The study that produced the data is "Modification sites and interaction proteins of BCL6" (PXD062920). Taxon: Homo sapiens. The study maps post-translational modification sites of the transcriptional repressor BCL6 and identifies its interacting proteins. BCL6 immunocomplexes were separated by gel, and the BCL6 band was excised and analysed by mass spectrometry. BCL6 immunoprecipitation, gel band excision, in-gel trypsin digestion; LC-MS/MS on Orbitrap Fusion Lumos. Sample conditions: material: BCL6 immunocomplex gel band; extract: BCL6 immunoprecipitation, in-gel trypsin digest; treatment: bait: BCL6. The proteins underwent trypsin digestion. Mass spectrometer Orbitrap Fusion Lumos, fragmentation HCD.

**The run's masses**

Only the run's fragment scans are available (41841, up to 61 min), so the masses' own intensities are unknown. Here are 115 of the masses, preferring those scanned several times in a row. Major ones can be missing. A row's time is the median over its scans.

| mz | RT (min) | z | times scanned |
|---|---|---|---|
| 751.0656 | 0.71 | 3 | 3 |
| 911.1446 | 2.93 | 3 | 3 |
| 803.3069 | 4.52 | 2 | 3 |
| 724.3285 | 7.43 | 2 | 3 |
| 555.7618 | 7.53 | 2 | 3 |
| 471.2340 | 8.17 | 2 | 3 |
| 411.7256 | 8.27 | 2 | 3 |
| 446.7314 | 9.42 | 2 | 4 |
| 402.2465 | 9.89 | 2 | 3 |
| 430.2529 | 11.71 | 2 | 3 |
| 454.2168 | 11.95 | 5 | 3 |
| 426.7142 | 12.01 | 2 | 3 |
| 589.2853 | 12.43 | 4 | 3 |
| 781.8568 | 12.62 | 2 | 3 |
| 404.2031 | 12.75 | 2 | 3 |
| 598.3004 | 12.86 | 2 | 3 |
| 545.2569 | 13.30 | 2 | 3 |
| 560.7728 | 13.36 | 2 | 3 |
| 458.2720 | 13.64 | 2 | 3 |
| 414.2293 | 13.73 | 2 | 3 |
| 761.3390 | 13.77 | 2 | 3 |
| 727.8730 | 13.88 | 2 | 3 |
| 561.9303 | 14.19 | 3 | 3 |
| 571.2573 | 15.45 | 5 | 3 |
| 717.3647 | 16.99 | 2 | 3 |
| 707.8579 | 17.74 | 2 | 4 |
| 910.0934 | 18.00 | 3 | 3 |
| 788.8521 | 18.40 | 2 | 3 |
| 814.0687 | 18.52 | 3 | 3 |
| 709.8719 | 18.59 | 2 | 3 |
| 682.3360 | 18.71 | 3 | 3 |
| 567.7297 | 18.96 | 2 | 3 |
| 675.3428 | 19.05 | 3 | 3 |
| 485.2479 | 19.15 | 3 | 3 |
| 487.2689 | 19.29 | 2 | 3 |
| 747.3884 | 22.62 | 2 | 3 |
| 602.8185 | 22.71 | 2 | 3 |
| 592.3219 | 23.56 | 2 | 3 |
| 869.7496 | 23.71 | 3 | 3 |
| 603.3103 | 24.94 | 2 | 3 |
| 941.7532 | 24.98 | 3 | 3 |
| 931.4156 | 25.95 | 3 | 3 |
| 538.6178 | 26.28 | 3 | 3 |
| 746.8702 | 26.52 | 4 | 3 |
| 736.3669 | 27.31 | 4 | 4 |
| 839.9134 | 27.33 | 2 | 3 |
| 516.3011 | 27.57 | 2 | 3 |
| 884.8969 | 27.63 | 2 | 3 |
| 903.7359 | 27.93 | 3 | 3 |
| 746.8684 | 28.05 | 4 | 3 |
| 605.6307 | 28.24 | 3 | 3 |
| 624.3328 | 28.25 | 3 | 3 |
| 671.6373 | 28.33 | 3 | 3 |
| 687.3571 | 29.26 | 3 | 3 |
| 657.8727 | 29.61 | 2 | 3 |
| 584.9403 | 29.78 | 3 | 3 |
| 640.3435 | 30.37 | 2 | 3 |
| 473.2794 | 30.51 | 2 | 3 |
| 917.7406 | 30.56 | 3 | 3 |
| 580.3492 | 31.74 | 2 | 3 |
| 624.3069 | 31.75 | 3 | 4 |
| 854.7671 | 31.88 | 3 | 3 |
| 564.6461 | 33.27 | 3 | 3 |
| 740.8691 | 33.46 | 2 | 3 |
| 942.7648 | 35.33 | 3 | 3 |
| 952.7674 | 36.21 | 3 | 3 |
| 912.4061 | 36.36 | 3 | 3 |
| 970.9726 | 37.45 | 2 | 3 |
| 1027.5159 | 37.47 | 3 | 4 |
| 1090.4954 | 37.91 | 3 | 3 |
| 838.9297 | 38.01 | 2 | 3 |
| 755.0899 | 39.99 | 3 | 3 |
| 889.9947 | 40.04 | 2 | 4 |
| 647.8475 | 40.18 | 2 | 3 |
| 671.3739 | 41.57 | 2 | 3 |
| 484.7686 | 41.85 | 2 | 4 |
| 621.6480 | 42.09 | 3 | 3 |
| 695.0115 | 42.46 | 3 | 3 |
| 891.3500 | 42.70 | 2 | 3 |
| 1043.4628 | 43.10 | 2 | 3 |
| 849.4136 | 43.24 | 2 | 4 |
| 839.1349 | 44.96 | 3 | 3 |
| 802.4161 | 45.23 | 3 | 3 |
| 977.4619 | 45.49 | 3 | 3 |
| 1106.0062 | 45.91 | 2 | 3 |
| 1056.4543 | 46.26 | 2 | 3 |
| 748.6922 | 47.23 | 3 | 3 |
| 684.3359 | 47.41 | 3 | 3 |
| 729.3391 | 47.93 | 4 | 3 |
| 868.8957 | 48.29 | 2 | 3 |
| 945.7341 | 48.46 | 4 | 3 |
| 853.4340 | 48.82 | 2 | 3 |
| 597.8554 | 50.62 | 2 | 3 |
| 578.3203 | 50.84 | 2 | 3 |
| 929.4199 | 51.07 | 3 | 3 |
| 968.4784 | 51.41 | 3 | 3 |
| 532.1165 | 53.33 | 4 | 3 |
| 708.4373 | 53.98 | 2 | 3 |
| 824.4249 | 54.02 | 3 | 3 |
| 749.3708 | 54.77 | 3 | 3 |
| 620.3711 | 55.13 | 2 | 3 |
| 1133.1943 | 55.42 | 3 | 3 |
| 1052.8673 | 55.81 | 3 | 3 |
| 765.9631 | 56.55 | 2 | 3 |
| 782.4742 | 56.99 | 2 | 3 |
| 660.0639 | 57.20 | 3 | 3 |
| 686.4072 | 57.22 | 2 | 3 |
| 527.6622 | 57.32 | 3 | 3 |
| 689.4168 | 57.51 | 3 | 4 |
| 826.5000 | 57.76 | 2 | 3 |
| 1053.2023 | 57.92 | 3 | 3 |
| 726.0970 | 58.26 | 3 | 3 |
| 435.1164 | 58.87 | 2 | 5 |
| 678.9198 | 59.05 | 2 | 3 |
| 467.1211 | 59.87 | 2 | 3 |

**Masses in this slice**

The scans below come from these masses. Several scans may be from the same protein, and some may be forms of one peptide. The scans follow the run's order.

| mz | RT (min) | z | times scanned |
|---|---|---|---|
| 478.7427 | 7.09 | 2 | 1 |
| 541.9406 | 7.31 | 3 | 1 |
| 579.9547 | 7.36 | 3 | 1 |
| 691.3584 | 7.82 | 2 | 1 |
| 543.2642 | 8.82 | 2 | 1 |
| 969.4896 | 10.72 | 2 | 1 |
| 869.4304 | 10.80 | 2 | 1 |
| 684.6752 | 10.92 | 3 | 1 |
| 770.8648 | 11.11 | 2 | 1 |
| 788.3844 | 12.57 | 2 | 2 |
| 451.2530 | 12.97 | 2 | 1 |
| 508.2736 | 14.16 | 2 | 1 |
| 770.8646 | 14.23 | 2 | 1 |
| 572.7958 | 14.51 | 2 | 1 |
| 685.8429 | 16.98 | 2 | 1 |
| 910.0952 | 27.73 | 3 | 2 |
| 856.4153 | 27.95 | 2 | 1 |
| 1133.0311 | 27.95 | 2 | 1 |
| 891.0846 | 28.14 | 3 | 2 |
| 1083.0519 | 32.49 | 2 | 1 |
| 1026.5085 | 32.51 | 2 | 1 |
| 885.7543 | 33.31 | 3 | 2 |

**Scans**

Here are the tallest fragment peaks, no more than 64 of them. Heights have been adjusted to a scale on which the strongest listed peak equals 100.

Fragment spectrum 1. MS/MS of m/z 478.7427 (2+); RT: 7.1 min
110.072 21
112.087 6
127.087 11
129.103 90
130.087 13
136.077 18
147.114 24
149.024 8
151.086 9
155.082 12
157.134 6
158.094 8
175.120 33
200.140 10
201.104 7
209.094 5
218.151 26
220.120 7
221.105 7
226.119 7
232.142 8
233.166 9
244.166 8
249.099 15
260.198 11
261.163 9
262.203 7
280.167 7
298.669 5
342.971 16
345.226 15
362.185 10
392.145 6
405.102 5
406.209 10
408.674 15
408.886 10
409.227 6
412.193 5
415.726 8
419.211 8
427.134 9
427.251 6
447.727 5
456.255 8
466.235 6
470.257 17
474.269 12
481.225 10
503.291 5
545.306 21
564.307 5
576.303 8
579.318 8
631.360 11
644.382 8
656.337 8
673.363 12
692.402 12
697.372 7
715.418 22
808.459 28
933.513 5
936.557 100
Match: GPEQAELGR
Probability correct: 99%
From: B-cell lymphoma 6 protein (BCL6, P41182)
Annotation:
- y1 +R, 175.120
- y2 +G, 232.142
- y3 +L, 345.226
- y4 +E, 474.269
- y5 +A, 545.306
- y6 +Q, 673.363
- b2 +GP, 155.082
- y1-NH3, 158.094
- y4-H2O, 456.255
- y6-NH3, 656.337
- a2, 127.087
- imm(R-NH3), 112.087

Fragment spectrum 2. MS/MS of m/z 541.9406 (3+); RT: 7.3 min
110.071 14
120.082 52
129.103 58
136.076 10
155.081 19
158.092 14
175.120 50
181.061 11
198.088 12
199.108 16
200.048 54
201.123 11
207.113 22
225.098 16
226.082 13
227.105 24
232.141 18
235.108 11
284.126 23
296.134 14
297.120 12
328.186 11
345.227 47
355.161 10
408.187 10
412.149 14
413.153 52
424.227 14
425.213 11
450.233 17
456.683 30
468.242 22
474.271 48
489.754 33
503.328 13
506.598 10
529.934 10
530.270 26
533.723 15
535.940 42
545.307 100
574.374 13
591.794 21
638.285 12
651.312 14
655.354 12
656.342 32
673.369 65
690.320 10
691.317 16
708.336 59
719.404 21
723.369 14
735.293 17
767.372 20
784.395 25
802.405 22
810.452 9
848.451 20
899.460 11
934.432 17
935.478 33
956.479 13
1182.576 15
Compared with scan 1, the neutral mass is about 667.33 Da heavier. The peaks in common include that scan's y1, y2, y3, y4, y5 and y6.
Match: QNAKPEGPEQAELGR
Probability correct: 99%
From: B-cell lymphoma 6 protein (BCL6, P41182)
Annotation:
- y1 +R, 175.120
- y2 +G, 232.141
- y3 +L, 345.227
- y4 +E, 474.271
- y5 +A, 545.307
- y6 +Q, 673.369
- y7 +E, 802.405
- y8 +P, 899.460
- y8 2+, 450.233
- y9 +G, 956.479
- y11 +PE, 1182.576
- y11 2+, 591.794
- y1-NH3, 158.092
- y6-H2O, 655.354
- y6-NH3, 656.342
- y6-H2O 2+, 328.186
- y7-H2O, 784.395
- b2-H2O, 225.098
- b2-NH3, 226.082
- b3-H2O, 296.134
- b3-NH3, 297.120
- b4-H2O, 424.227
- b4-NH3, 425.213
- b6-NH3, 651.312
- b7-NH3, 708.336
- b9-NH3, 934.432
- prec-H2O 3+, 535.940
- GP internal, 155.081
- PE-CO internal, 199.108
- PE internal, 227.105
- PEG internal, 284.126
- PEQ internal, 355.161
- PEGPEQ internal, 638.285

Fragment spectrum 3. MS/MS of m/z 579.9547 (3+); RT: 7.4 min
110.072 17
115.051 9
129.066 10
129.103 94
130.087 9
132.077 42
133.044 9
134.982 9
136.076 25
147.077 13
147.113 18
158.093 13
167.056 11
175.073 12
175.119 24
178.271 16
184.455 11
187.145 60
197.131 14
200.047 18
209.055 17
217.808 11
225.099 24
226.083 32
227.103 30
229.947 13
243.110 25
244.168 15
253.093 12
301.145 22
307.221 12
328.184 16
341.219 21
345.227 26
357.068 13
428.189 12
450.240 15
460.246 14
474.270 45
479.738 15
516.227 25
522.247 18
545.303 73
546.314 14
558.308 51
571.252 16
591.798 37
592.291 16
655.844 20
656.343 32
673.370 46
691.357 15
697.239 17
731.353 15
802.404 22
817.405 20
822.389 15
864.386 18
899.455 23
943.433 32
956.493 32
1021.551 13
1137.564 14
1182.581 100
Against scan 2, the neutral mass is about 114.04 Da heavier. Shared peaks include scan 2's y5, y6, y7, y8, y8 2+, y9, y11 and y11 2+.
Match: NQNAKPEGPEQAELGR
Probability correct: 99%
From: B-cell lymphoma 6 protein (BCL6, P41182)
Annotation:
- y1 +R, 175.119
- y3 +LG, 345.227
- y4 +E, 474.270
- y5 +A, 545.303
- y6 +Q, 673.370
- y7 +E, 802.404
- y8 +P, 899.455
- y8 2+, 450.240
- y9 +G, 956.493
- y11 +PE, 1182.581
- y11 2+, 591.798
- y12 2+ +K, 655.844
- y13 2+ +A, 691.357
- b2 +NQ, 243.110
- b4 +NA, 428.189
- y1-NH3, 158.093
- y6-NH3, 656.343
- y6-H2O 2+, 328.184
- b2-H2O, 225.099
- b2-NH3, 226.083
- b8-NH3, 822.389
- PE internal, 227.103

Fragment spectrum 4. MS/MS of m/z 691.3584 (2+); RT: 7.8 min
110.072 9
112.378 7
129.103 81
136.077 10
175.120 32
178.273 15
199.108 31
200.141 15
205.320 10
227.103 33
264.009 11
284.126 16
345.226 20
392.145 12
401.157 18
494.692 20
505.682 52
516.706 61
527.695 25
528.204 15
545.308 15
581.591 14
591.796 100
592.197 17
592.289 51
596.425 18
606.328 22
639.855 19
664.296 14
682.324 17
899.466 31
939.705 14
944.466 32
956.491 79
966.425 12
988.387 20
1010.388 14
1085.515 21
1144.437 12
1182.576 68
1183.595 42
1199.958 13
Compared with scan 2, the neutral mass is about 242.10 Da lighter. The peaks in common include that scan's y1, y3, y5, y8, y9, y11 and y11 2+.
Match: AKPEGPEQAELGR
Probability correct: 99%
From: B-cell lymphoma 6 protein (BCL6, P41182)
Annotation:
- y1 +R, 175.120
- y3 +LG, 345.226
- y5 +AE, 545.308
- y8 +PEQ, 899.466
- y9 +G, 956.491
- y10 +E, 1085.515
- y11 +P, 1182.576
- y11 2+, 591.796
- b2 +AK, 200.141
- PEG internal, 284.126

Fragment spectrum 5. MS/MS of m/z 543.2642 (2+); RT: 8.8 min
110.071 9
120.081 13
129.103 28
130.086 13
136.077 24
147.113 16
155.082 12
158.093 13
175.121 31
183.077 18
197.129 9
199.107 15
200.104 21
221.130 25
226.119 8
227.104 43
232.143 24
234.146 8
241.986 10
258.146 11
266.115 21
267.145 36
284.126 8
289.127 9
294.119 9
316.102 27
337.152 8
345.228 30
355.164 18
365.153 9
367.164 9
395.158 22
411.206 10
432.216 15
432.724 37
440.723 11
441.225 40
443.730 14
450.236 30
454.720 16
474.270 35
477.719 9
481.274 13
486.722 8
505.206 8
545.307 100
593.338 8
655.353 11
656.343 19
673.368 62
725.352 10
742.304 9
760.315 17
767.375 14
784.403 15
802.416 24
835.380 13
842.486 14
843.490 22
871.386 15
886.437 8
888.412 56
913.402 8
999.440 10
Compared with scan 1, this peptide measures about 129.04 Da heavier. Recurring here: that scan's y1, y2, y3, y4, y5 and y6. Shifted by that mass: scan 1's b2 to 284.126 (b3 here).
Match: EGPEQAELGR
Probability correct: 99%
From: B-cell lymphoma 6 protein (BCL6, P41182)
Annotation:
- y1 +R, 175.121
- y2 +G, 232.143
- y3 +L, 345.228
- y4 +E, 474.270
- y5 +A, 545.307
- y6 +Q, 673.368
- y7 +E, 802.416
- y8 2+ +P, 450.236
- b3 +EGP, 284.126
- y1-NH3, 158.093
- y6-H2O, 655.353
- y6-NH3, 656.343
- y7-H2O, 784.403
- y8-H2O 2+, 441.225
- b3-H2O, 266.115
- b4-H2O, 395.158
- PEQ-H2O internal, 337.152
- PEQ internal, 355.164

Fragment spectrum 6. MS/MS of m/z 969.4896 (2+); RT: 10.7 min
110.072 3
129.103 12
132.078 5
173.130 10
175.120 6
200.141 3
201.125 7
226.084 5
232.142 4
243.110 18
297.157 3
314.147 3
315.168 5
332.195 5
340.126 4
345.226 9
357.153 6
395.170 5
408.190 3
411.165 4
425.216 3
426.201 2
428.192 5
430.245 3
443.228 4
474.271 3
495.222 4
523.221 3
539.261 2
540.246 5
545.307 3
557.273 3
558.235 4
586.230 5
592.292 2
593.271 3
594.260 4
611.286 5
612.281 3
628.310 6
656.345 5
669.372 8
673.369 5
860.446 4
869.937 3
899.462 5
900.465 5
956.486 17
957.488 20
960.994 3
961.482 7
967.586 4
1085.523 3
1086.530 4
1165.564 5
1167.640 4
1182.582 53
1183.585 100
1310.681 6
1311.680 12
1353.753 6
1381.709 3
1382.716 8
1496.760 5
Against scan 3, this peptide measures about 200.12 Da heavier. Recurring here: scan 3's y1, y3, y4, y5, y6, y8, y9 and y11. Moved by the same mass: scan 3's b2 to 443.228 (b4 here), b4 to 628.310 (b6 here).
Match: SLNQNAKPEGPEQAELGR
Probability correct: 99%
From: B-cell lymphoma 6 protein (BCL6, P41182)
Annotation:
- y1 +R, 175.120
- y2 +G, 232.142
- y3 +L, 345.226
- y4 +E, 474.271
- y5 +A, 545.307
- y6 +Q, 673.369
- y8 +PE, 899.462
- y9 +G, 956.486
- y10 +E, 1085.523
- y11 +P, 1182.582
- y12 +K, 1310.681
- y13 +A, 1381.709
- b2 +SL, 201.125
- b3 +N, 315.168
- b4 +Q, 443.228
- b5 +N, 557.273
- b6 +A, 628.310
- y6-NH3, 656.345
- y11-NH3, 1165.564
- b3-H2O, 297.157
- b4-H2O, 425.216
- b4-NH3, 426.201
- b5-H2O, 539.261
- b5-NH3, 540.246
- b6-NH3, 611.286
- a2, 173.130
- QNA internal, 314.147
- NQN internal, 357.153
- NQNA internal, 428.192
- y8 13C, 900.465
- y9 13C, 957.488

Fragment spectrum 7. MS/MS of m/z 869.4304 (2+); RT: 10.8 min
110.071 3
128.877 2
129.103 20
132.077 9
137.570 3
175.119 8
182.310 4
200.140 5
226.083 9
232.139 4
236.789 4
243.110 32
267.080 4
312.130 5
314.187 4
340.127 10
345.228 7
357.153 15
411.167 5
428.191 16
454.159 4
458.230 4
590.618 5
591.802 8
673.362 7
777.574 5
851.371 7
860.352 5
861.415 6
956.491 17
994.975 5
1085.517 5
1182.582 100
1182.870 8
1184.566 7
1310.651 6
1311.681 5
The same neutral mass as scan 3, in a different charge state, but 3 min later. Recurring here: that scan's b2, b4, y1, y3, y6, y9, y11 and y11 2+.
Match: NQNAKPEGPEQAELGR
Probability correct: 99%
From: B-cell lymphoma 6 protein (BCL6, P41182)
Annotation:
- y1 +R, 175.119
- y2 +G, 232.139
- y3 +L, 345.228
- y6 +QAE, 673.362
- y9 +GPE, 956.491
- y10 +E, 1085.517
- y11 +P, 1182.582
- y11 2+, 591.802
- y12 +K, 1310.651
- b2 +NQ, 243.110
- b3 +N, 357.153
- b4 +A, 428.191
- b2-NH3, 226.083
- b3-NH3, 340.127
- b4-NH3, 411.167
- AK internal, 200.140

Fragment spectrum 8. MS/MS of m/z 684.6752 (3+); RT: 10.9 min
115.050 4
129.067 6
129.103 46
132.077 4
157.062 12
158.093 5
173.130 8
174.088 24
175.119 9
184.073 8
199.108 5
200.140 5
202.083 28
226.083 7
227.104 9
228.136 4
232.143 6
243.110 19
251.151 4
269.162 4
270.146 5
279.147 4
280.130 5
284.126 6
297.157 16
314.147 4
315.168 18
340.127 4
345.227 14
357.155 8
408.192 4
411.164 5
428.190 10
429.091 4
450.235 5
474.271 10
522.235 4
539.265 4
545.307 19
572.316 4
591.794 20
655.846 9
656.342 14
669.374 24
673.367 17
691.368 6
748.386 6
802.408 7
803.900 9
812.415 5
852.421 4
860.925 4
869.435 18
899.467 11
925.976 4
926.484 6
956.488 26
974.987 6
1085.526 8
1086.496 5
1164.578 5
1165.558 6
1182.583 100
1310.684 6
Compared with scan 6, this peptide measures about 114.04 Da heavier. Recurring here: scan 6's y4, y5, y6, y8, y9, y10, y11 and y12. Moved by the same mass: scan 6's b2 to 315.168 (b3 here).
Match: NSLNQNAKPEGPEQAELGR
Probability correct: 99%
From: B-cell lymphoma 6 protein (BCL6, P41182)
Annotation:
- y1 +R, 175.119
- y2 +G, 232.143
- y3 +L, 345.227
- y4 +E, 474.271
- y5 +A, 545.307
- y6 +Q, 673.367
- y7 +E, 802.408
- y8 +P, 899.467
- y8 2+, 450.235
- y9 +G, 956.488
- y10 +E, 1085.526
- y11 +P, 1182.583
- y11 2+, 591.794
- y12 +K, 1310.684
- y12 2+, 655.846
- y13 2+ +A, 691.368
- y14 2+ +N, 748.386
- y15 2+ +Q, 812.415
- y16 2+ +N, 869.435
- y17 2+ +L, 925.976
- b2 +NS, 202.083
- b3 +L, 315.168
- y1-NH3, 158.093
- y6-NH3, 656.342
- y11-H2O, 1164.578
- y11-NH3, 1165.558
- y15-NH3 2+, 803.900
- y16-NH3 2+, 860.925
- b2-H2O, 184.073
- b3-H2O, 297.157
- b5-H2O, 539.265
- a2, 174.088
- PE-CO internal, 199.108
- AK internal, 200.140
- PE internal, 227.104
- LN internal, 228.136
- NQ internal, 243.110
- PEG internal, 284.126
- QNA internal, 314.147
- NQN internal, 357.155
- NQNA internal, 428.190
- y17 2+ 13C, 926.484

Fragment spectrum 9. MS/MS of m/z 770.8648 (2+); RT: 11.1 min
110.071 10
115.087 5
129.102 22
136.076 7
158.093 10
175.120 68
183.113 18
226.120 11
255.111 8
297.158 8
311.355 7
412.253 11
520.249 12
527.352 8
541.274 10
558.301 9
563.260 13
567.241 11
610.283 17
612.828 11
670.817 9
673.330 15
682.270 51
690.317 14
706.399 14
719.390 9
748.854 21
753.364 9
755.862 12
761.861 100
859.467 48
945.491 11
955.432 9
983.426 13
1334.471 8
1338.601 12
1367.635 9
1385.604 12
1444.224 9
Match: LSASGEDSTIPQASR plus a sodium ion in place of a proton (+21.982 Da), site not determined
Probability correct: 40%
From: B-cell lymphoma 6 protein (BCL6, P41182), if the peptide is right
Annotation:
- y1 +R, 175.120
- y5, 558.301
- y8 +STI, 859.467
- y10 2+ +E[Cation:Na]D, 563.260
- y13 2+ +ASG, 670.817
- b6, 567.241
- b7 +D, 682.270
- b10 +STI, 983.426
- y1-NH3, 158.093
- y5-NH3, 541.274
- b2-H2O, 183.113
- a10, 955.432
- prec-H2O 2+, 761.861
- PQ internal, 226.120
- PQA internal, 297.158

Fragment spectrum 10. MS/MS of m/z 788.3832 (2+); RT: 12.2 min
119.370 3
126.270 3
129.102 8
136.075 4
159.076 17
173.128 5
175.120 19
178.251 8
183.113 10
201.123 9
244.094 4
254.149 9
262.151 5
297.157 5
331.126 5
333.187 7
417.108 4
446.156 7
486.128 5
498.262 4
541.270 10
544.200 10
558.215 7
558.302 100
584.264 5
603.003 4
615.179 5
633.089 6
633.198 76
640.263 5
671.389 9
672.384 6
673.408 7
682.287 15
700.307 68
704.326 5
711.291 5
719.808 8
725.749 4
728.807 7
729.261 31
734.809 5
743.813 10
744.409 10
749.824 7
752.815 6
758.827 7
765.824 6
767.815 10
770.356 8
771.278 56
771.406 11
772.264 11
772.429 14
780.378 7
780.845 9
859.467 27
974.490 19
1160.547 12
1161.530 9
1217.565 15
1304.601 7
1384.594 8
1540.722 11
Match: LSASGE[Carbamidomethyl]DSTIPQASR
Probability correct: 75%
From: B-cell lymphoma 6 protein (BCL6, P41182), if the peptide is right
Annotation:
- y1 +R, 175.120
- y2 +S, 262.151
- y3 +A, 333.187
- y5 +PQ, 558.302
- y6 +I, 671.389
- y7 +T, 772.429
- y8 +S, 859.467
- y9 +D, 974.490
- y10 +E[Carbamidomethyl], 1160.547
- y11 +G, 1217.565
- y12 +S, 1304.601
- b2 +LS, 201.123
- y5-NH3, 541.270
- b2-H2O, 183.113
- b3-H2O, 254.149
- b6-H2O, 584.264
- a2, 173.128
- PQA internal, 297.157
- SGE[Carbamidomethyl] internal, 331.126

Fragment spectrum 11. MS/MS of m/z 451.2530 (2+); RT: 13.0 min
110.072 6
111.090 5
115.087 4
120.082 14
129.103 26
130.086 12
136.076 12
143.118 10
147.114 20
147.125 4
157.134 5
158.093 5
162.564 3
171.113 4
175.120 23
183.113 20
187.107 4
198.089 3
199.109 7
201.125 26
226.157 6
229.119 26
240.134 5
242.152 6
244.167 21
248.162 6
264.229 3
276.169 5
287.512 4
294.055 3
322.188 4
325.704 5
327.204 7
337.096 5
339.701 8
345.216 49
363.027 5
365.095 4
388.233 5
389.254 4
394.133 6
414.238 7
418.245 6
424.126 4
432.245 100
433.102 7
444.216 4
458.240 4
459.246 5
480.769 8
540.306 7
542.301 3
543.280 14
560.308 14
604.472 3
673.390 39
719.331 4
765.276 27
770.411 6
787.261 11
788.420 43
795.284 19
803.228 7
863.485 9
Match: LDLQSPTK
Probability correct: 99%
From: B-cell lymphoma 6 protein (BCL6, P41182)
Annotation:
- y1 +K, 147.114
- y2 +T, 248.162
- y3 +P, 345.216
- y4 +S, 432.245
- y5 +Q, 560.308
- y6 +L, 673.390
- y7 +D, 788.420
- b2 +LD, 229.119
- y1-H2O, 129.103
- y1-NH3, 130.086
- y3-H2O, 327.204
- y4-H2O, 414.238
- y5-H2O, 542.301
- y5-NH3, 543.280
- y7-H2O, 770.411
- a2, 201.125
- PT-CO internal, 171.113
- PT internal, 199.109
- LQ internal, 242.152

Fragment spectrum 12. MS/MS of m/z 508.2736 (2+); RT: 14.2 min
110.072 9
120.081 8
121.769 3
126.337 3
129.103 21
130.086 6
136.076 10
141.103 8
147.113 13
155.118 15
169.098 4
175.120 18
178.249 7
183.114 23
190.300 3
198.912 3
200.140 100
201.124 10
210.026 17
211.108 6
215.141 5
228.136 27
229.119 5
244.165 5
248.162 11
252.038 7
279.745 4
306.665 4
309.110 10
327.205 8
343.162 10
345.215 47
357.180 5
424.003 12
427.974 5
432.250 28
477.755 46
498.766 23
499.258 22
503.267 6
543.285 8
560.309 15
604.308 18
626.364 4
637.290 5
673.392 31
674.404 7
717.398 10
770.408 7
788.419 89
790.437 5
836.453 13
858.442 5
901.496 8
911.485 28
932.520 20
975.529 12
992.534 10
Relative to scan 11, this peptide measures about 114.04 Da heavier. The peaks in common include scan 11's y1, y2, y3, y4, y5, y6 and y7. Moved by the same mass: that scan's b2 to 343.162 (b3 here).
Match: NLDLQSPTK
Probability correct: 99%
From: B-cell lymphoma 6 protein (BCL6, P41182)
Annotation:
- y1 +K, 147.113
- y2 +T, 248.162
- y3 +P, 345.215
- y4 +S, 432.250
- y5 +Q, 560.309
- y6 +L, 673.392
- y7 +D, 788.419
- y8 +L, 901.496
- b2 +NL, 228.136
- b3 +D, 343.162
- y1-H2O, 129.103
- y1-NH3, 130.086
- y3-H2O, 327.205
- y5-NH3, 543.285
- y7-H2O, 770.408
- b2-NH3, 211.108
- a2, 200.140
- LD-CO internal, 201.124
- LD internal, 229.119
- DLQ internal, 357.180

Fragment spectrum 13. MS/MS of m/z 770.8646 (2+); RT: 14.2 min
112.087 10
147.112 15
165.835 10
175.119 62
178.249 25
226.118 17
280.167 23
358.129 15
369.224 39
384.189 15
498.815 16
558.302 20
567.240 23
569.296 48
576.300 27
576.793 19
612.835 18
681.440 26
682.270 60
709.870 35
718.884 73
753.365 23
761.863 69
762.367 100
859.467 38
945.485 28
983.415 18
Match: LSASGEDSTIPQASR + a sodium ion in place of a proton (+21.982 Da) (site open)
Probability correct: 40%
From: B-cell lymphoma 6 protein (BCL6, P41182), if the peptide is right
Annotation:
- y1 +R, 175.119
- y5, 558.302
- y8 +STI, 859.467
- b6, 567.240
- b7 +D, 682.270
- prec-H2O 2+, 761.863
- PQAS internal, 384.189
- imm(R-NH3), 112.087
- prec-H2O 2+ 13C, 762.367

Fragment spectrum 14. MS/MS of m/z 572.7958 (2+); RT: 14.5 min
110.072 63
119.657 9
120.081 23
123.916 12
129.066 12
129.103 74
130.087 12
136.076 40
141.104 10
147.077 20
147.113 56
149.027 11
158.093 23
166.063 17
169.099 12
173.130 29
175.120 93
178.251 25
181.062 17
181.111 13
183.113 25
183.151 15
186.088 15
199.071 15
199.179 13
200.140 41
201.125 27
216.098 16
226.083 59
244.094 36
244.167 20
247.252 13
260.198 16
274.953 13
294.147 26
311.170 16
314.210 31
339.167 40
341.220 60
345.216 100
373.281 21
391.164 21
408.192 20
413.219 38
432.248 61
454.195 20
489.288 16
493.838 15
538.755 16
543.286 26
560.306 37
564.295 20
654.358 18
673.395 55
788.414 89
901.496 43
Relative to scan 12, the neutral mass is about 129.04 Da heavier. Recurring here: that scan's y1, y3, y4, y5, y6, y7 and y8.
Match: ENLDLQSPTK
Probability correct: 99%
From: B-cell lymphoma 6 protein (BCL6, P41182)
Annotation:
- y1 +K, 147.113
- y3 +PT, 345.216
- y4 +S, 432.248
- y5 +Q, 560.306
- y6 +L, 673.395
- y7 +D, 788.414
- y8 +L, 901.496
- b2 +EN, 244.094
- y1-H2O, 129.103
- y1-NH3, 130.087
- y5-NH3, 543.286
- b2-H2O, 226.083
- b3-H2O, 339.167
- b4-H2O, 454.195
- a2, 216.098
- prec-NH3 2+, 564.295

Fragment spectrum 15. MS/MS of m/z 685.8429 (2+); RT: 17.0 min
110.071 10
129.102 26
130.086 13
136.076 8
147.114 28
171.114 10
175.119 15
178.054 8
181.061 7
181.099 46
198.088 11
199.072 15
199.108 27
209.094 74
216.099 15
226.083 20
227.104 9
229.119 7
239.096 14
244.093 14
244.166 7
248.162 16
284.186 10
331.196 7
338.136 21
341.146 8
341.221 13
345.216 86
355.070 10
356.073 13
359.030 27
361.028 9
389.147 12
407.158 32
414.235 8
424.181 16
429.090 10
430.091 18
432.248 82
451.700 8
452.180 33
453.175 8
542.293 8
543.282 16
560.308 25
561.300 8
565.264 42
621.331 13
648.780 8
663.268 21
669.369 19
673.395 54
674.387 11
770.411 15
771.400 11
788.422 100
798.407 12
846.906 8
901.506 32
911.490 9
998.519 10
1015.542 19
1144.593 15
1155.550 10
Compared with scan 14, this peptide measures about 226.09 Da heavier. Shared peaks include that scan's y1, y3, y4, y5, y6, y7 and y8.
Match: EPENLDLQSPTK
Probability correct: 99%
From: B-cell lymphoma 6 protein (BCL6, P41182)
Annotation:
- y1 +K, 147.114
- y2 +T, 248.162
- y3 +P, 345.216
- y4 +S, 432.248
- y5 +Q, 560.308
- y6 +L, 673.395
- y7 +D, 788.422
- y8 +L, 901.506
- y9 +N, 1015.542
- y10 +E, 1144.593
- y11 2+ +P, 621.331
- b2 +EP, 227.104
- y1-H2O, 129.102
- y1-NH3, 130.086
- y4-H2O, 414.235
- y5-H2O, 542.293
- y5-NH3, 543.282
- y7-H2O, 770.411
- y7-NH3, 771.400
- y9-NH3, 998.519
- b2-H2O, 209.094
- b3-H2O, 338.136
- b4-H2O, 452.180
- b5-H2O, 565.264
- a2, 199.108
- QS-H2O internal, 198.088
- QS internal, 216.099
- EN-H2O internal, 226.083
- LD internal, 229.119
- EN internal, 244.093
- PEN internal, 341.146

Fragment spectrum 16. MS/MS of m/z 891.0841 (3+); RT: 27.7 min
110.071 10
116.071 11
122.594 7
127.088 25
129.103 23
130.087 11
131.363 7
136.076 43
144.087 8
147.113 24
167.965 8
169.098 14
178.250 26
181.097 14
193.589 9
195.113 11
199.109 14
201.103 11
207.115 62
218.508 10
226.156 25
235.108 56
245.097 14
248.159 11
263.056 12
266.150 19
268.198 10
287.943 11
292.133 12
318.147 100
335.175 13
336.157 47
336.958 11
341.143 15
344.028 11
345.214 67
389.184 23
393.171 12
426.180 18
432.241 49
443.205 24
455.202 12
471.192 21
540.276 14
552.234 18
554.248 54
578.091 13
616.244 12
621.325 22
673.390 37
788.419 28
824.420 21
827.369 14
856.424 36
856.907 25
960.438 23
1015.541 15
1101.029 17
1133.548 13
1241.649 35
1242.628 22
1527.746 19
Compared with scan 15, the neutral mass is about 1300.56 Da heavier. The peaks in common include that scan's y1, y2, y3, y4, y6, y7, y9 and y11 2+.
Match: AYTAPPAC[Carbamidomethyl]QPPM[Oxidation]EPENLDLQSPTK
Probability correct: 90%
From: B-cell lymphoma 6 protein (BCL6, P41182)
Annotation:
- y1 +K, 147.113
- y2 +T, 248.159
- y3 +P, 345.214
- y4 +S, 432.241
- y6 +LQ, 673.390
- y7 +D, 788.419
- y9 +NL, 1015.541
- y11 +PE, 1241.649
- y11 2+, 621.325
- y15 2+, 856.424
- b2 +AY, 235.108
- b3 +T, 336.157
- b9, 960.438
- y1-H2O, 129.103
- y1-NH3, 130.087
- y2-NH3 2+, 116.071
- y15-CH4SO 2+, 824.420
- b3-H2O, 318.147
- b4-H2O, 389.184
- a2, 207.115
- AP internal, 169.098
- PT-H2O internal, 181.097
- PP internal, 195.113
- PT internal, 199.109
- PM[Oxidation] internal, 245.097
- APP internal, 266.150
- PPAC[Carbamidomethyl] internal, 426.180
- PPM[Oxidation]E internal, 471.192
- imm(Y), 136.076

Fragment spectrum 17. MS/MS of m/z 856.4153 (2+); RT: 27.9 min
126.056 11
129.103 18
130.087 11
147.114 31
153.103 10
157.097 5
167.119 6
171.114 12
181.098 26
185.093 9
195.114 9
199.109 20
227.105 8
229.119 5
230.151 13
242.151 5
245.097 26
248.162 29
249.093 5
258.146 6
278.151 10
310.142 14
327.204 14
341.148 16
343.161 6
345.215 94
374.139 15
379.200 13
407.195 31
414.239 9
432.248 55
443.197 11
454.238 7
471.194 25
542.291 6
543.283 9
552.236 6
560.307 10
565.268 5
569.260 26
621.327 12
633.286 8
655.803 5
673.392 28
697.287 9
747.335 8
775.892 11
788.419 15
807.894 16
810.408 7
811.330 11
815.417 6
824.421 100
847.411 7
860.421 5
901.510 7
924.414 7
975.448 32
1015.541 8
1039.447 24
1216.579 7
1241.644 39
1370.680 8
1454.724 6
Against scan 16, the neutral mass is about 959.41 Da lighter. Recurring here: scan 16's y2, y3, y4, y6, y7, y9, y11 and y11 2+.
Match: PPM[Oxidation]EPENLDLQSPTK
Probability correct: 99%
From: B-cell lymphoma 6 protein (BCL6, P41182)
Annotation:
- y1 +K, 147.114
- y2 +T, 248.162
- y3 +P, 345.215
- y4 +S, 432.248
- y5 +Q, 560.307
- y6 +L, 673.392
- y7 +D, 788.419
- y8 +L, 901.510
- y9 +N, 1015.541
- y11 +PE, 1241.644
- y11 2+, 621.327
- y12 +E, 1370.680
- y14 2+ +PM[Oxidation], 807.894
- b2 +PP, 195.114
- b4 +M[Oxidation]E, 471.194
- b6 +PE, 697.287
- b7 +N, 811.330
- b8 +L, 924.414
- b9 +D, 1039.447
- y1-H2O, 129.103
- y1-NH3, 130.087
- y2-H2O, 230.151
- y3-H2O, 327.204
- y4-H2O, 414.239
- y5-NH3, 543.283
- y14-CH4SO 2+, 775.892
- b3-CH4SO, 278.151
- b4-CH4SO, 407.195
- b7-CH4SO, 747.335
- b8-CH4SO, 860.421
- b9-CH4SO, 975.448
- a2, 167.119
- a4, 443.197
- prec-CH4SO 2+, 824.421
- prec-H2O 2+, 847.411
- SP-CO internal, 157.097
- PT-CO internal, 171.114
- PT-H2O internal, 181.098
- SP internal, 185.093
- PT internal, 199.109
- EP internal, 227.105
- LD internal, 229.119
- LQ internal, 242.151
- PM[Oxidation] internal, 245.097
- PEN internal, 341.148
- NLD internal, 343.161
- PM[Oxidation]E internal, 374.139
- PENLD internal, 569.260

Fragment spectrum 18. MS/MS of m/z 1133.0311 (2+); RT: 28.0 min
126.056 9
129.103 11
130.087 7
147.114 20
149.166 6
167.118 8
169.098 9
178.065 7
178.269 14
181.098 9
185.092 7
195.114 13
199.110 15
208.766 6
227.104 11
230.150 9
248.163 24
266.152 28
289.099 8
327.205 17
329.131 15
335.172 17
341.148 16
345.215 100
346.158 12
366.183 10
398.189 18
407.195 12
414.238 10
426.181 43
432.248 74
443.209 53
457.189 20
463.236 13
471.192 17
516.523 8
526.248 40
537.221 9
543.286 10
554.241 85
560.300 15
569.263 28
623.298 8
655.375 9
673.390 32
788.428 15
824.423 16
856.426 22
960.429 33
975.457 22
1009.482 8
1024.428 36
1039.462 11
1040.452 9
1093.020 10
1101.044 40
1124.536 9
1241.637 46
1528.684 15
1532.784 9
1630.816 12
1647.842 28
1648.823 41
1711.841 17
Compared with scan 16, this peptide measures about 406.18 Da lighter. Recurring here: that scan's y1, y2, y3, y4, y6, y7, y11 and y15 2+.
Match: PPAC[Carbamidomethyl]QPPM[Oxidation]EPENLDLQSPTK
Probability correct: 98%
From: B-cell lymphoma 6 protein (BCL6, P41182)
Annotation:
- y1 +K, 147.114
- y2 +T, 248.163
- y3 +P, 345.215
- y4 +S, 432.248
- y5 +Q, 560.300
- y6 +L, 673.390
- y7 +D, 788.428
- y11, 1241.637
- y15, 1711.841
- y15 2+, 856.426
- b2 +PP, 195.114
- b3 +A, 266.152
- b4 +C[Carbamidomethyl], 426.181
- b5 +Q, 554.241
- b9, 1024.428
- y1-H2O, 129.103
- y1-NH3, 130.087
- y2-H2O, 230.150
- y3-H2O, 327.205
- y4-H2O, 414.238
- y5-NH3, 543.286
- y6-H2O, 655.375
- y15-CH4SO, 1647.842
- y15-CH4SO 2+, 824.423
- b5-NH3, 537.221
- b9-CH4SO, 960.429
- b14-CH4SO, 1528.684
- a2, 167.118
- a4, 398.189
- a5, 526.248
- prec-CH4SO 2+, 1101.044
- prec-NH3 2+, 1124.536
- PA internal, 169.098
- PT-H2O internal, 181.098
- SP internal, 185.092
- PT internal, 199.110
- EP internal, 227.104
- C[Carbamidomethyl]Q internal, 289.099
- PAC[Carbamidomethyl] internal, 329.131
- PEN internal, 341.148
- PAC[Carbamidomethyl]Q internal, 457.189
- PPM[Oxidation]E internal, 471.192
- PENLD internal, 569.263

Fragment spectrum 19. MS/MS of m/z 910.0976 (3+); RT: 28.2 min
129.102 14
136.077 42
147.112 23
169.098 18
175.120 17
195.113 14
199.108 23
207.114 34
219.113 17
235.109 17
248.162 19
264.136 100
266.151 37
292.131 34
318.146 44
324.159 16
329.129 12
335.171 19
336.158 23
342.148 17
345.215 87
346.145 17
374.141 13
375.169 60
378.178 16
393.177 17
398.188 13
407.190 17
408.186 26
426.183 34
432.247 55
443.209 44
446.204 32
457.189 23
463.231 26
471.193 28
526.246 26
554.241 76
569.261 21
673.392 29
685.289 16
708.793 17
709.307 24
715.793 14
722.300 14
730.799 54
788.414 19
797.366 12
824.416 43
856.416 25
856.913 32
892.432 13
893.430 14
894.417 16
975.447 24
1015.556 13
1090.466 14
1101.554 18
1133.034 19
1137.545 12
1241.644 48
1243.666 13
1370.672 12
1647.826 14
Match: [Carbamidomethyl]-AYTAPPAC[Carbamidomethyl]QPPM[Oxidation]EPENLDLQSPTK
Probability correct: 30%
From: B-cell lymphoma 6 protein (BCL6, P41182), if the peptide is right
Annotation:
- y1 +K, 147.112
- y2 +T, 248.162
- y3 +P, 345.215
- y4 +S, 432.247
- y6 +LQ, 673.392
- y7 +D, 788.414
- y9 +NL, 1015.556
- y11 +PE, 1241.644
- y12 +E, 1370.672
- y15 2+ +PPM[Oxidation], 856.416
- y20 2+, 1133.034
- b2 +[Carbamidomethyl]-AY, 292.131
- b3 +T, 393.177
- y1-H2O, 129.102
- y15-CH4SO, 1647.826
- y15-CH4SO 2+, 824.416
- b3-H2O, 375.169
- b4-H2O, 446.204
- a2, 264.136
- APP internal, 266.151
- YTA-H2O internal, 318.146
- PAC[Carbamidomethyl] internal, 329.129
- YTA internal, 336.158
- PPM[Oxidation] internal, 342.148
- PM[Oxidation]E internal, 374.141
- PPAC[Carbamidomethyl] internal, 426.183
- PAC[Carbamidomethyl]Q internal, 457.189
- PPM[Oxidation]E internal, 471.193
- PPAC[Carbamidomethyl]Q internal, 554.241
- PENLD internal, 569.261
- imm(Y), 136.077
- y15 2+ 13C, 856.913

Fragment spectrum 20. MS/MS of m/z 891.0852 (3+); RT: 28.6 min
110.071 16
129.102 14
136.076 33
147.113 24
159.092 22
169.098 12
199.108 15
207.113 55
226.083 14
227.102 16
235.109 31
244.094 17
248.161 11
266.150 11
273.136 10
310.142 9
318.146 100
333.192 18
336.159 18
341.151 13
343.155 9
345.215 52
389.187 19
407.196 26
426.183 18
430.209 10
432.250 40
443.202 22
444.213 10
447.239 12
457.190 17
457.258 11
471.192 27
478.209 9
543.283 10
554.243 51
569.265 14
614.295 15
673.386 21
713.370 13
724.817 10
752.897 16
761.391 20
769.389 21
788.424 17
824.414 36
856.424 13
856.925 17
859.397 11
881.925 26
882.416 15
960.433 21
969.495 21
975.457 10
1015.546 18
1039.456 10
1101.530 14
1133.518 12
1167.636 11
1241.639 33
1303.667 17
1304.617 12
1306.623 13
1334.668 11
Same precursor as scan 16. Recurring here: scan 16's y2, y3, y4, y6, y7, y9, y11 and y15 2+.
Match: AYTAPPAC[Carbamidomethyl]QPPM[Oxidation]EPENLDLQSPTK
Probability correct: 99%
From: B-cell lymphoma 6 protein (BCL6, P41182)
Annotation:
- y1 +K, 147.113
- y2 +T, 248.161
- y3 +P, 345.215
- y4 +S, 432.250
- y6 +LQ, 673.386
- y7 +D, 788.424
- y9 +NL, 1015.546
- y11 +PE, 1241.639
- y15 2+, 856.424
- b2 +AY, 235.109
- b3 +T, 336.159
- b4 +A, 407.196
- b9, 960.433
- y1-H2O, 129.102
- y5-NH3, 543.283
- b3-H2O, 318.146
- b4-H2O, 389.187
- b10-H2O, 1039.456
- a2, 207.113
- AP internal, 169.098
- PT internal, 199.108
- EN-H2O internal, 226.083
- EP internal, 227.102
- EN internal, 244.094
- APP internal, 266.150
- PEN internal, 341.151
- PPAC[Carbamidomethyl] internal, 426.183
- DLQS internal, 444.213
- PAC[Carbamidomethyl]Q internal, 457.190
- PPM[Oxidation]E internal, 471.192
- PPAC[Carbamidomethyl]Q internal, 554.243
- imm(Y), 136.076
- y15 2+ 13C, 856.925

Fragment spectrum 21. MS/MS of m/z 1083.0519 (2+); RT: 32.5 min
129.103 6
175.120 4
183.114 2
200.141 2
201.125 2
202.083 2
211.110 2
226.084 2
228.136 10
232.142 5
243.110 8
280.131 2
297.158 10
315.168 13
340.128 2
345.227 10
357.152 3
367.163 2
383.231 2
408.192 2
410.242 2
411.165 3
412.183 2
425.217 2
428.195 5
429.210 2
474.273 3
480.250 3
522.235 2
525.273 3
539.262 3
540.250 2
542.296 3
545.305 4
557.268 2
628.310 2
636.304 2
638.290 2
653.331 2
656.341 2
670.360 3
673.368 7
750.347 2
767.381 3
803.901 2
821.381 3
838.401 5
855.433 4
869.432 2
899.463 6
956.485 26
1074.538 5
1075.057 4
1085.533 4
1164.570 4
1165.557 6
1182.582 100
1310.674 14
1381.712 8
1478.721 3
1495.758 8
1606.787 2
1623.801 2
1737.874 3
Compared with scan 8, this peptide measures about 113.09 Da heavier. Recurring here: scan 8's y5, y6, y8, y9, y10, y11, y12 and y16 2+. Shifted by that mass: scan 8's b2 to 315.168 (b3 here).
Match: LNSLNQNAKPEGPEQAELGR
Probability correct: 99%
From: B-cell lymphoma 6 protein (BCL6, P41182)
Annotation:
- y1 +R, 175.120
- y2 +G, 232.142
- y3 +L, 345.227
- y4 +E, 474.273
- y5 +A, 545.305
- y6 +Q, 673.368
- y8 +PE, 899.463
- y9 +G, 956.485
- y10 +E, 1085.533
- y11 +P, 1182.582
- y12 +K, 1310.674
- y13 +A, 1381.712
- y14 +N, 1495.758
- y15 +Q, 1623.801
- y16 +N, 1737.874
- y16 2+, 869.432
- b2 +LN, 228.136
- b3 +S, 315.168
- b5 +LN, 542.296
- b6 +Q, 670.360
- b8 +NA, 855.433
- y6-NH3, 656.341
- y11-H2O, 1164.570
- y11-NH3, 1165.557
- y14-NH3, 1478.721
- y15-NH3, 1606.787
- y15-NH3 2+, 803.901
- b2-NH3, 211.110
- b3-H2O, 297.158
- b4-H2O, 410.242
- b5-NH3, 525.273
- b6-NH3, 653.331
- b7-NH3, 767.381
- b8-NH3, 838.401
- a2, 200.141
- prec-NH3 2+, 1074.538
- SL-H2O internal, 183.114
- SL internal, 201.125
- NS internal, 202.083
- NQ internal, 243.110
- NQN internal, 357.152
- GPEQ internal, 412.183
- NQNA internal, 428.195
- NSLN internal, 429.210

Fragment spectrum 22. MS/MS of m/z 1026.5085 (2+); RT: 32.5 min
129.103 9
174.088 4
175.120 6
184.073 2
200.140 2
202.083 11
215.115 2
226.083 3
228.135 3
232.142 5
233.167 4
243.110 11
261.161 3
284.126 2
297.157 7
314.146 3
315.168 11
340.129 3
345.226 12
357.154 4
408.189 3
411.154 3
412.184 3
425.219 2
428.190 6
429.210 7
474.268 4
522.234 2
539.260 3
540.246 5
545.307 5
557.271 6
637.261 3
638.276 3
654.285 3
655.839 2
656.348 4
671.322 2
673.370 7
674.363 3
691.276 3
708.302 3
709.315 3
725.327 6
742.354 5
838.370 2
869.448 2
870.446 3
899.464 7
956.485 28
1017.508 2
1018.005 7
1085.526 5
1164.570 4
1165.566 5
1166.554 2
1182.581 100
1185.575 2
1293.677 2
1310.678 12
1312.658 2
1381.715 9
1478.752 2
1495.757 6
The same neutral mass as scan 8, in a different charge state, but 22 min later. Recurring here: that scan's y5, y6, y8, y9, y10, y11, y12 and y12 2+.
Match: NSLNQNAKPEGPEQAELGR
Probability correct: 99%
From: B-cell lymphoma 6 protein (BCL6, P41182)
Annotation:
- y1 +R, 175.120
- y2 +G, 232.142
- y3 +L, 345.226
- y4 +E, 474.268
- y5 +A, 545.307
- y6 +Q, 673.370
- y8 +PE, 899.464
- y9 +G, 956.485
- y10 +E, 1085.526
- y11 +P, 1182.581
- y12 +K, 1310.678
- y12 2+, 655.839
- y13 +A, 1381.715
- y14 +N, 1495.757
- b2 +NS, 202.083
- b3 +L, 315.168
- b4 +N, 429.210
- b5 +Q, 557.271
- b7 +NA, 742.354
- b8 +K, 870.446
- y2-NH3, 215.115
- y11-H2O, 1164.570
- y11-NH3, 1165.566
- b2-H2O, 184.073
- b3-H2O, 297.157
- b4-NH3, 412.184
- b5-H2O, 539.260
- b5-NH3, 540.246
- b6-NH3, 654.285
- b7-NH3, 725.327
- a2, 174.088
- prec-H2O 2+, 1017.508
- prec-NH3 2+, 1018.005
- AK internal, 200.140
- LN internal, 228.135
- NQ internal, 243.110
- PEG internal, 284.126
- QNA internal, 314.146
- NQN internal, 357.154
- NQNA internal, 428.190

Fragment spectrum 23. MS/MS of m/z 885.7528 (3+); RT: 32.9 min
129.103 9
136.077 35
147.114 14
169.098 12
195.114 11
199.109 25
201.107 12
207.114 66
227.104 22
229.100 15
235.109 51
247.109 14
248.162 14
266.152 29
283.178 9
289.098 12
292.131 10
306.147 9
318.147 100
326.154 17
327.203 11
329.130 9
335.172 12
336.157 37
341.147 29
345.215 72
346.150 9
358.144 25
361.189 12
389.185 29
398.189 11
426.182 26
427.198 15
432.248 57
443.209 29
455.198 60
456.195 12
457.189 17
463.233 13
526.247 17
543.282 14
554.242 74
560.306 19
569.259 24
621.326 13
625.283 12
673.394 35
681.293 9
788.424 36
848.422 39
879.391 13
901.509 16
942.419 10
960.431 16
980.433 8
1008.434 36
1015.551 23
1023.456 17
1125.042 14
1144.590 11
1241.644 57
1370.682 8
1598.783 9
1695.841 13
Relative to scan 16, the neutral mass is about 15.99 Da lighter. Shared peaks include that scan's y2, y3, y4, y6, y7, y9, y11 and y11 2+. Shifted by that mass, divided by the ion's charge: that scan's y15 2+ to 848.422.
Match: AYTAPPAC[Carbamidomethyl]QPPMEPENLDLQSPTK
Probability correct: 99%
From: B-cell lymphoma 6 protein (BCL6, P41182)
Annotation:
- y1 +K, 147.114
- y2 +T, 248.162
- y3 +P, 345.215
- y4 +S, 432.248
- y5 +Q, 560.306
- y6 +L, 673.394
- y7 +D, 788.424
- y8 +L, 901.509
- y9 +N, 1015.551
- y10 +E, 1144.590
- y11 +P, 1241.644
- y11 2+, 621.326
- y12 +E, 1370.682
- y14 +PM, 1598.783
- y15 +P, 1695.841
- y15 2+, 848.422
- y20 2+, 1125.042
- b2 +AY, 235.109
- b3 +T, 336.157
- b9, 960.431
- y1-H2O, 129.103
- y3-H2O, 327.203
- y5-NH3, 543.282
- b3-H2O, 318.147
- b4-H2O, 389.185
- b9-H2O, 942.419
- a2, 207.114
- AP internal, 169.098
- PP internal, 195.114
- PT internal, 199.109
- PM-CO internal, 201.107
- EP internal, 227.104
- PM internal, 229.100
- APP internal, 266.152
- C[Carbamidomethyl]Q internal, 289.098
- PPM internal, 326.154
- PAC[Carbamidomethyl] internal, 329.130
- PEN internal, 341.147
- PME internal, 358.144
- PPAC[Carbamidomethyl] internal, 426.182
- PPME internal, 455.198
- PAC[Carbamidomethyl]Q internal, 457.189
- PPAC[Carbamidomethyl]Q internal, 554.242
- PENLD internal, 569.259
- PPMEPE internal, 681.293
- imm(Y), 136.077

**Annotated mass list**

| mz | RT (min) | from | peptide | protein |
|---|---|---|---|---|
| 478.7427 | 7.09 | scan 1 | GPEQAELGR | BCL6 |
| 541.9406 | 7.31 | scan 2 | QNAKPEGPEQAELGR | BCL6 |
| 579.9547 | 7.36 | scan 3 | NQNAKPEGPEQAELGR | BCL6 |
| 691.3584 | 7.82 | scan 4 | AKPEGPEQAELGR | BCL6 |
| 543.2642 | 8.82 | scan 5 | EGPEQAELGR | BCL6 |
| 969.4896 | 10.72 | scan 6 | SLNQNAKPEGPEQAELGR | BCL6 |
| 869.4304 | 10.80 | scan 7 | NQNAKPEGPEQAELGR | BCL6 |
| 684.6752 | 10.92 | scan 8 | NSLNQNAKPEGPEQAELGR | BCL6 |
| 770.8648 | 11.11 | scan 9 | LSASGEDSTIPQASR plus a sodium ion in place of a proton (+21.982 Da), site not determined (only a guess) | BCL6, if the peptide is right |
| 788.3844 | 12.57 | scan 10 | LSASGE[Carbamidomethyl]DSTIPQASR (uncertain) | BCL6, if the peptide is right |
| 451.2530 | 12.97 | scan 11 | LDLQSPTK | BCL6 |
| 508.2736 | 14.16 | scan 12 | NLDLQSPTK | BCL6 |
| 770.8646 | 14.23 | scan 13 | LSASGEDSTIPQASR with a sodium ion in place of a proton (+21.982 Da) (unlocalised) (only a guess) | BCL6, if the peptide is right |
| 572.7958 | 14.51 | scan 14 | ENLDLQSPTK | BCL6 |
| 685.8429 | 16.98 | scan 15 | EPENLDLQSPTK | BCL6 |
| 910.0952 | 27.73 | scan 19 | [Carbamidomethyl]-AYTAPPAC[Carbamidomethyl]QPPM[Oxidation]EPENLDLQSPTK (only a guess) | BCL6, if the peptide is right |
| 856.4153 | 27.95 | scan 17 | PPM[Oxidation]EPENLDLQSPTK | BCL6 |
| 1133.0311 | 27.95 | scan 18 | PPAC[Carbamidomethyl]QPPM[Oxidation]EPENLDLQSPTK | BCL6 |
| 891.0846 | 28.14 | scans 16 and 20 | AYTAPPAC[Carbamidomethyl]QPPM[Oxidation]EPENLDLQSPTK | BCL6 |
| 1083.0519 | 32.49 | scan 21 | LNSLNQNAKPEGPEQAELGR | BCL6 |
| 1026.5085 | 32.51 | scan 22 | NSLNQNAKPEGPEQAELGR | BCL6 |
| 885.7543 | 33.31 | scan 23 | AYTAPPAC[Carbamidomethyl]QPPMEPENLDLQSPTK | BCL6 |

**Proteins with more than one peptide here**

- Scans 1, 2, 3, 4, 5, 6, 7, 8, 11, 12, 14, 15, 16, 17, 18, 20, 21, 22 and 23: 15 peptides of B-cell lymphoma 6 protein (BCL6, P41182). These scans cover residues 383-402 and 407-430 of its 706 residues. Scans 9, 10, 13 and 19 may belong here too.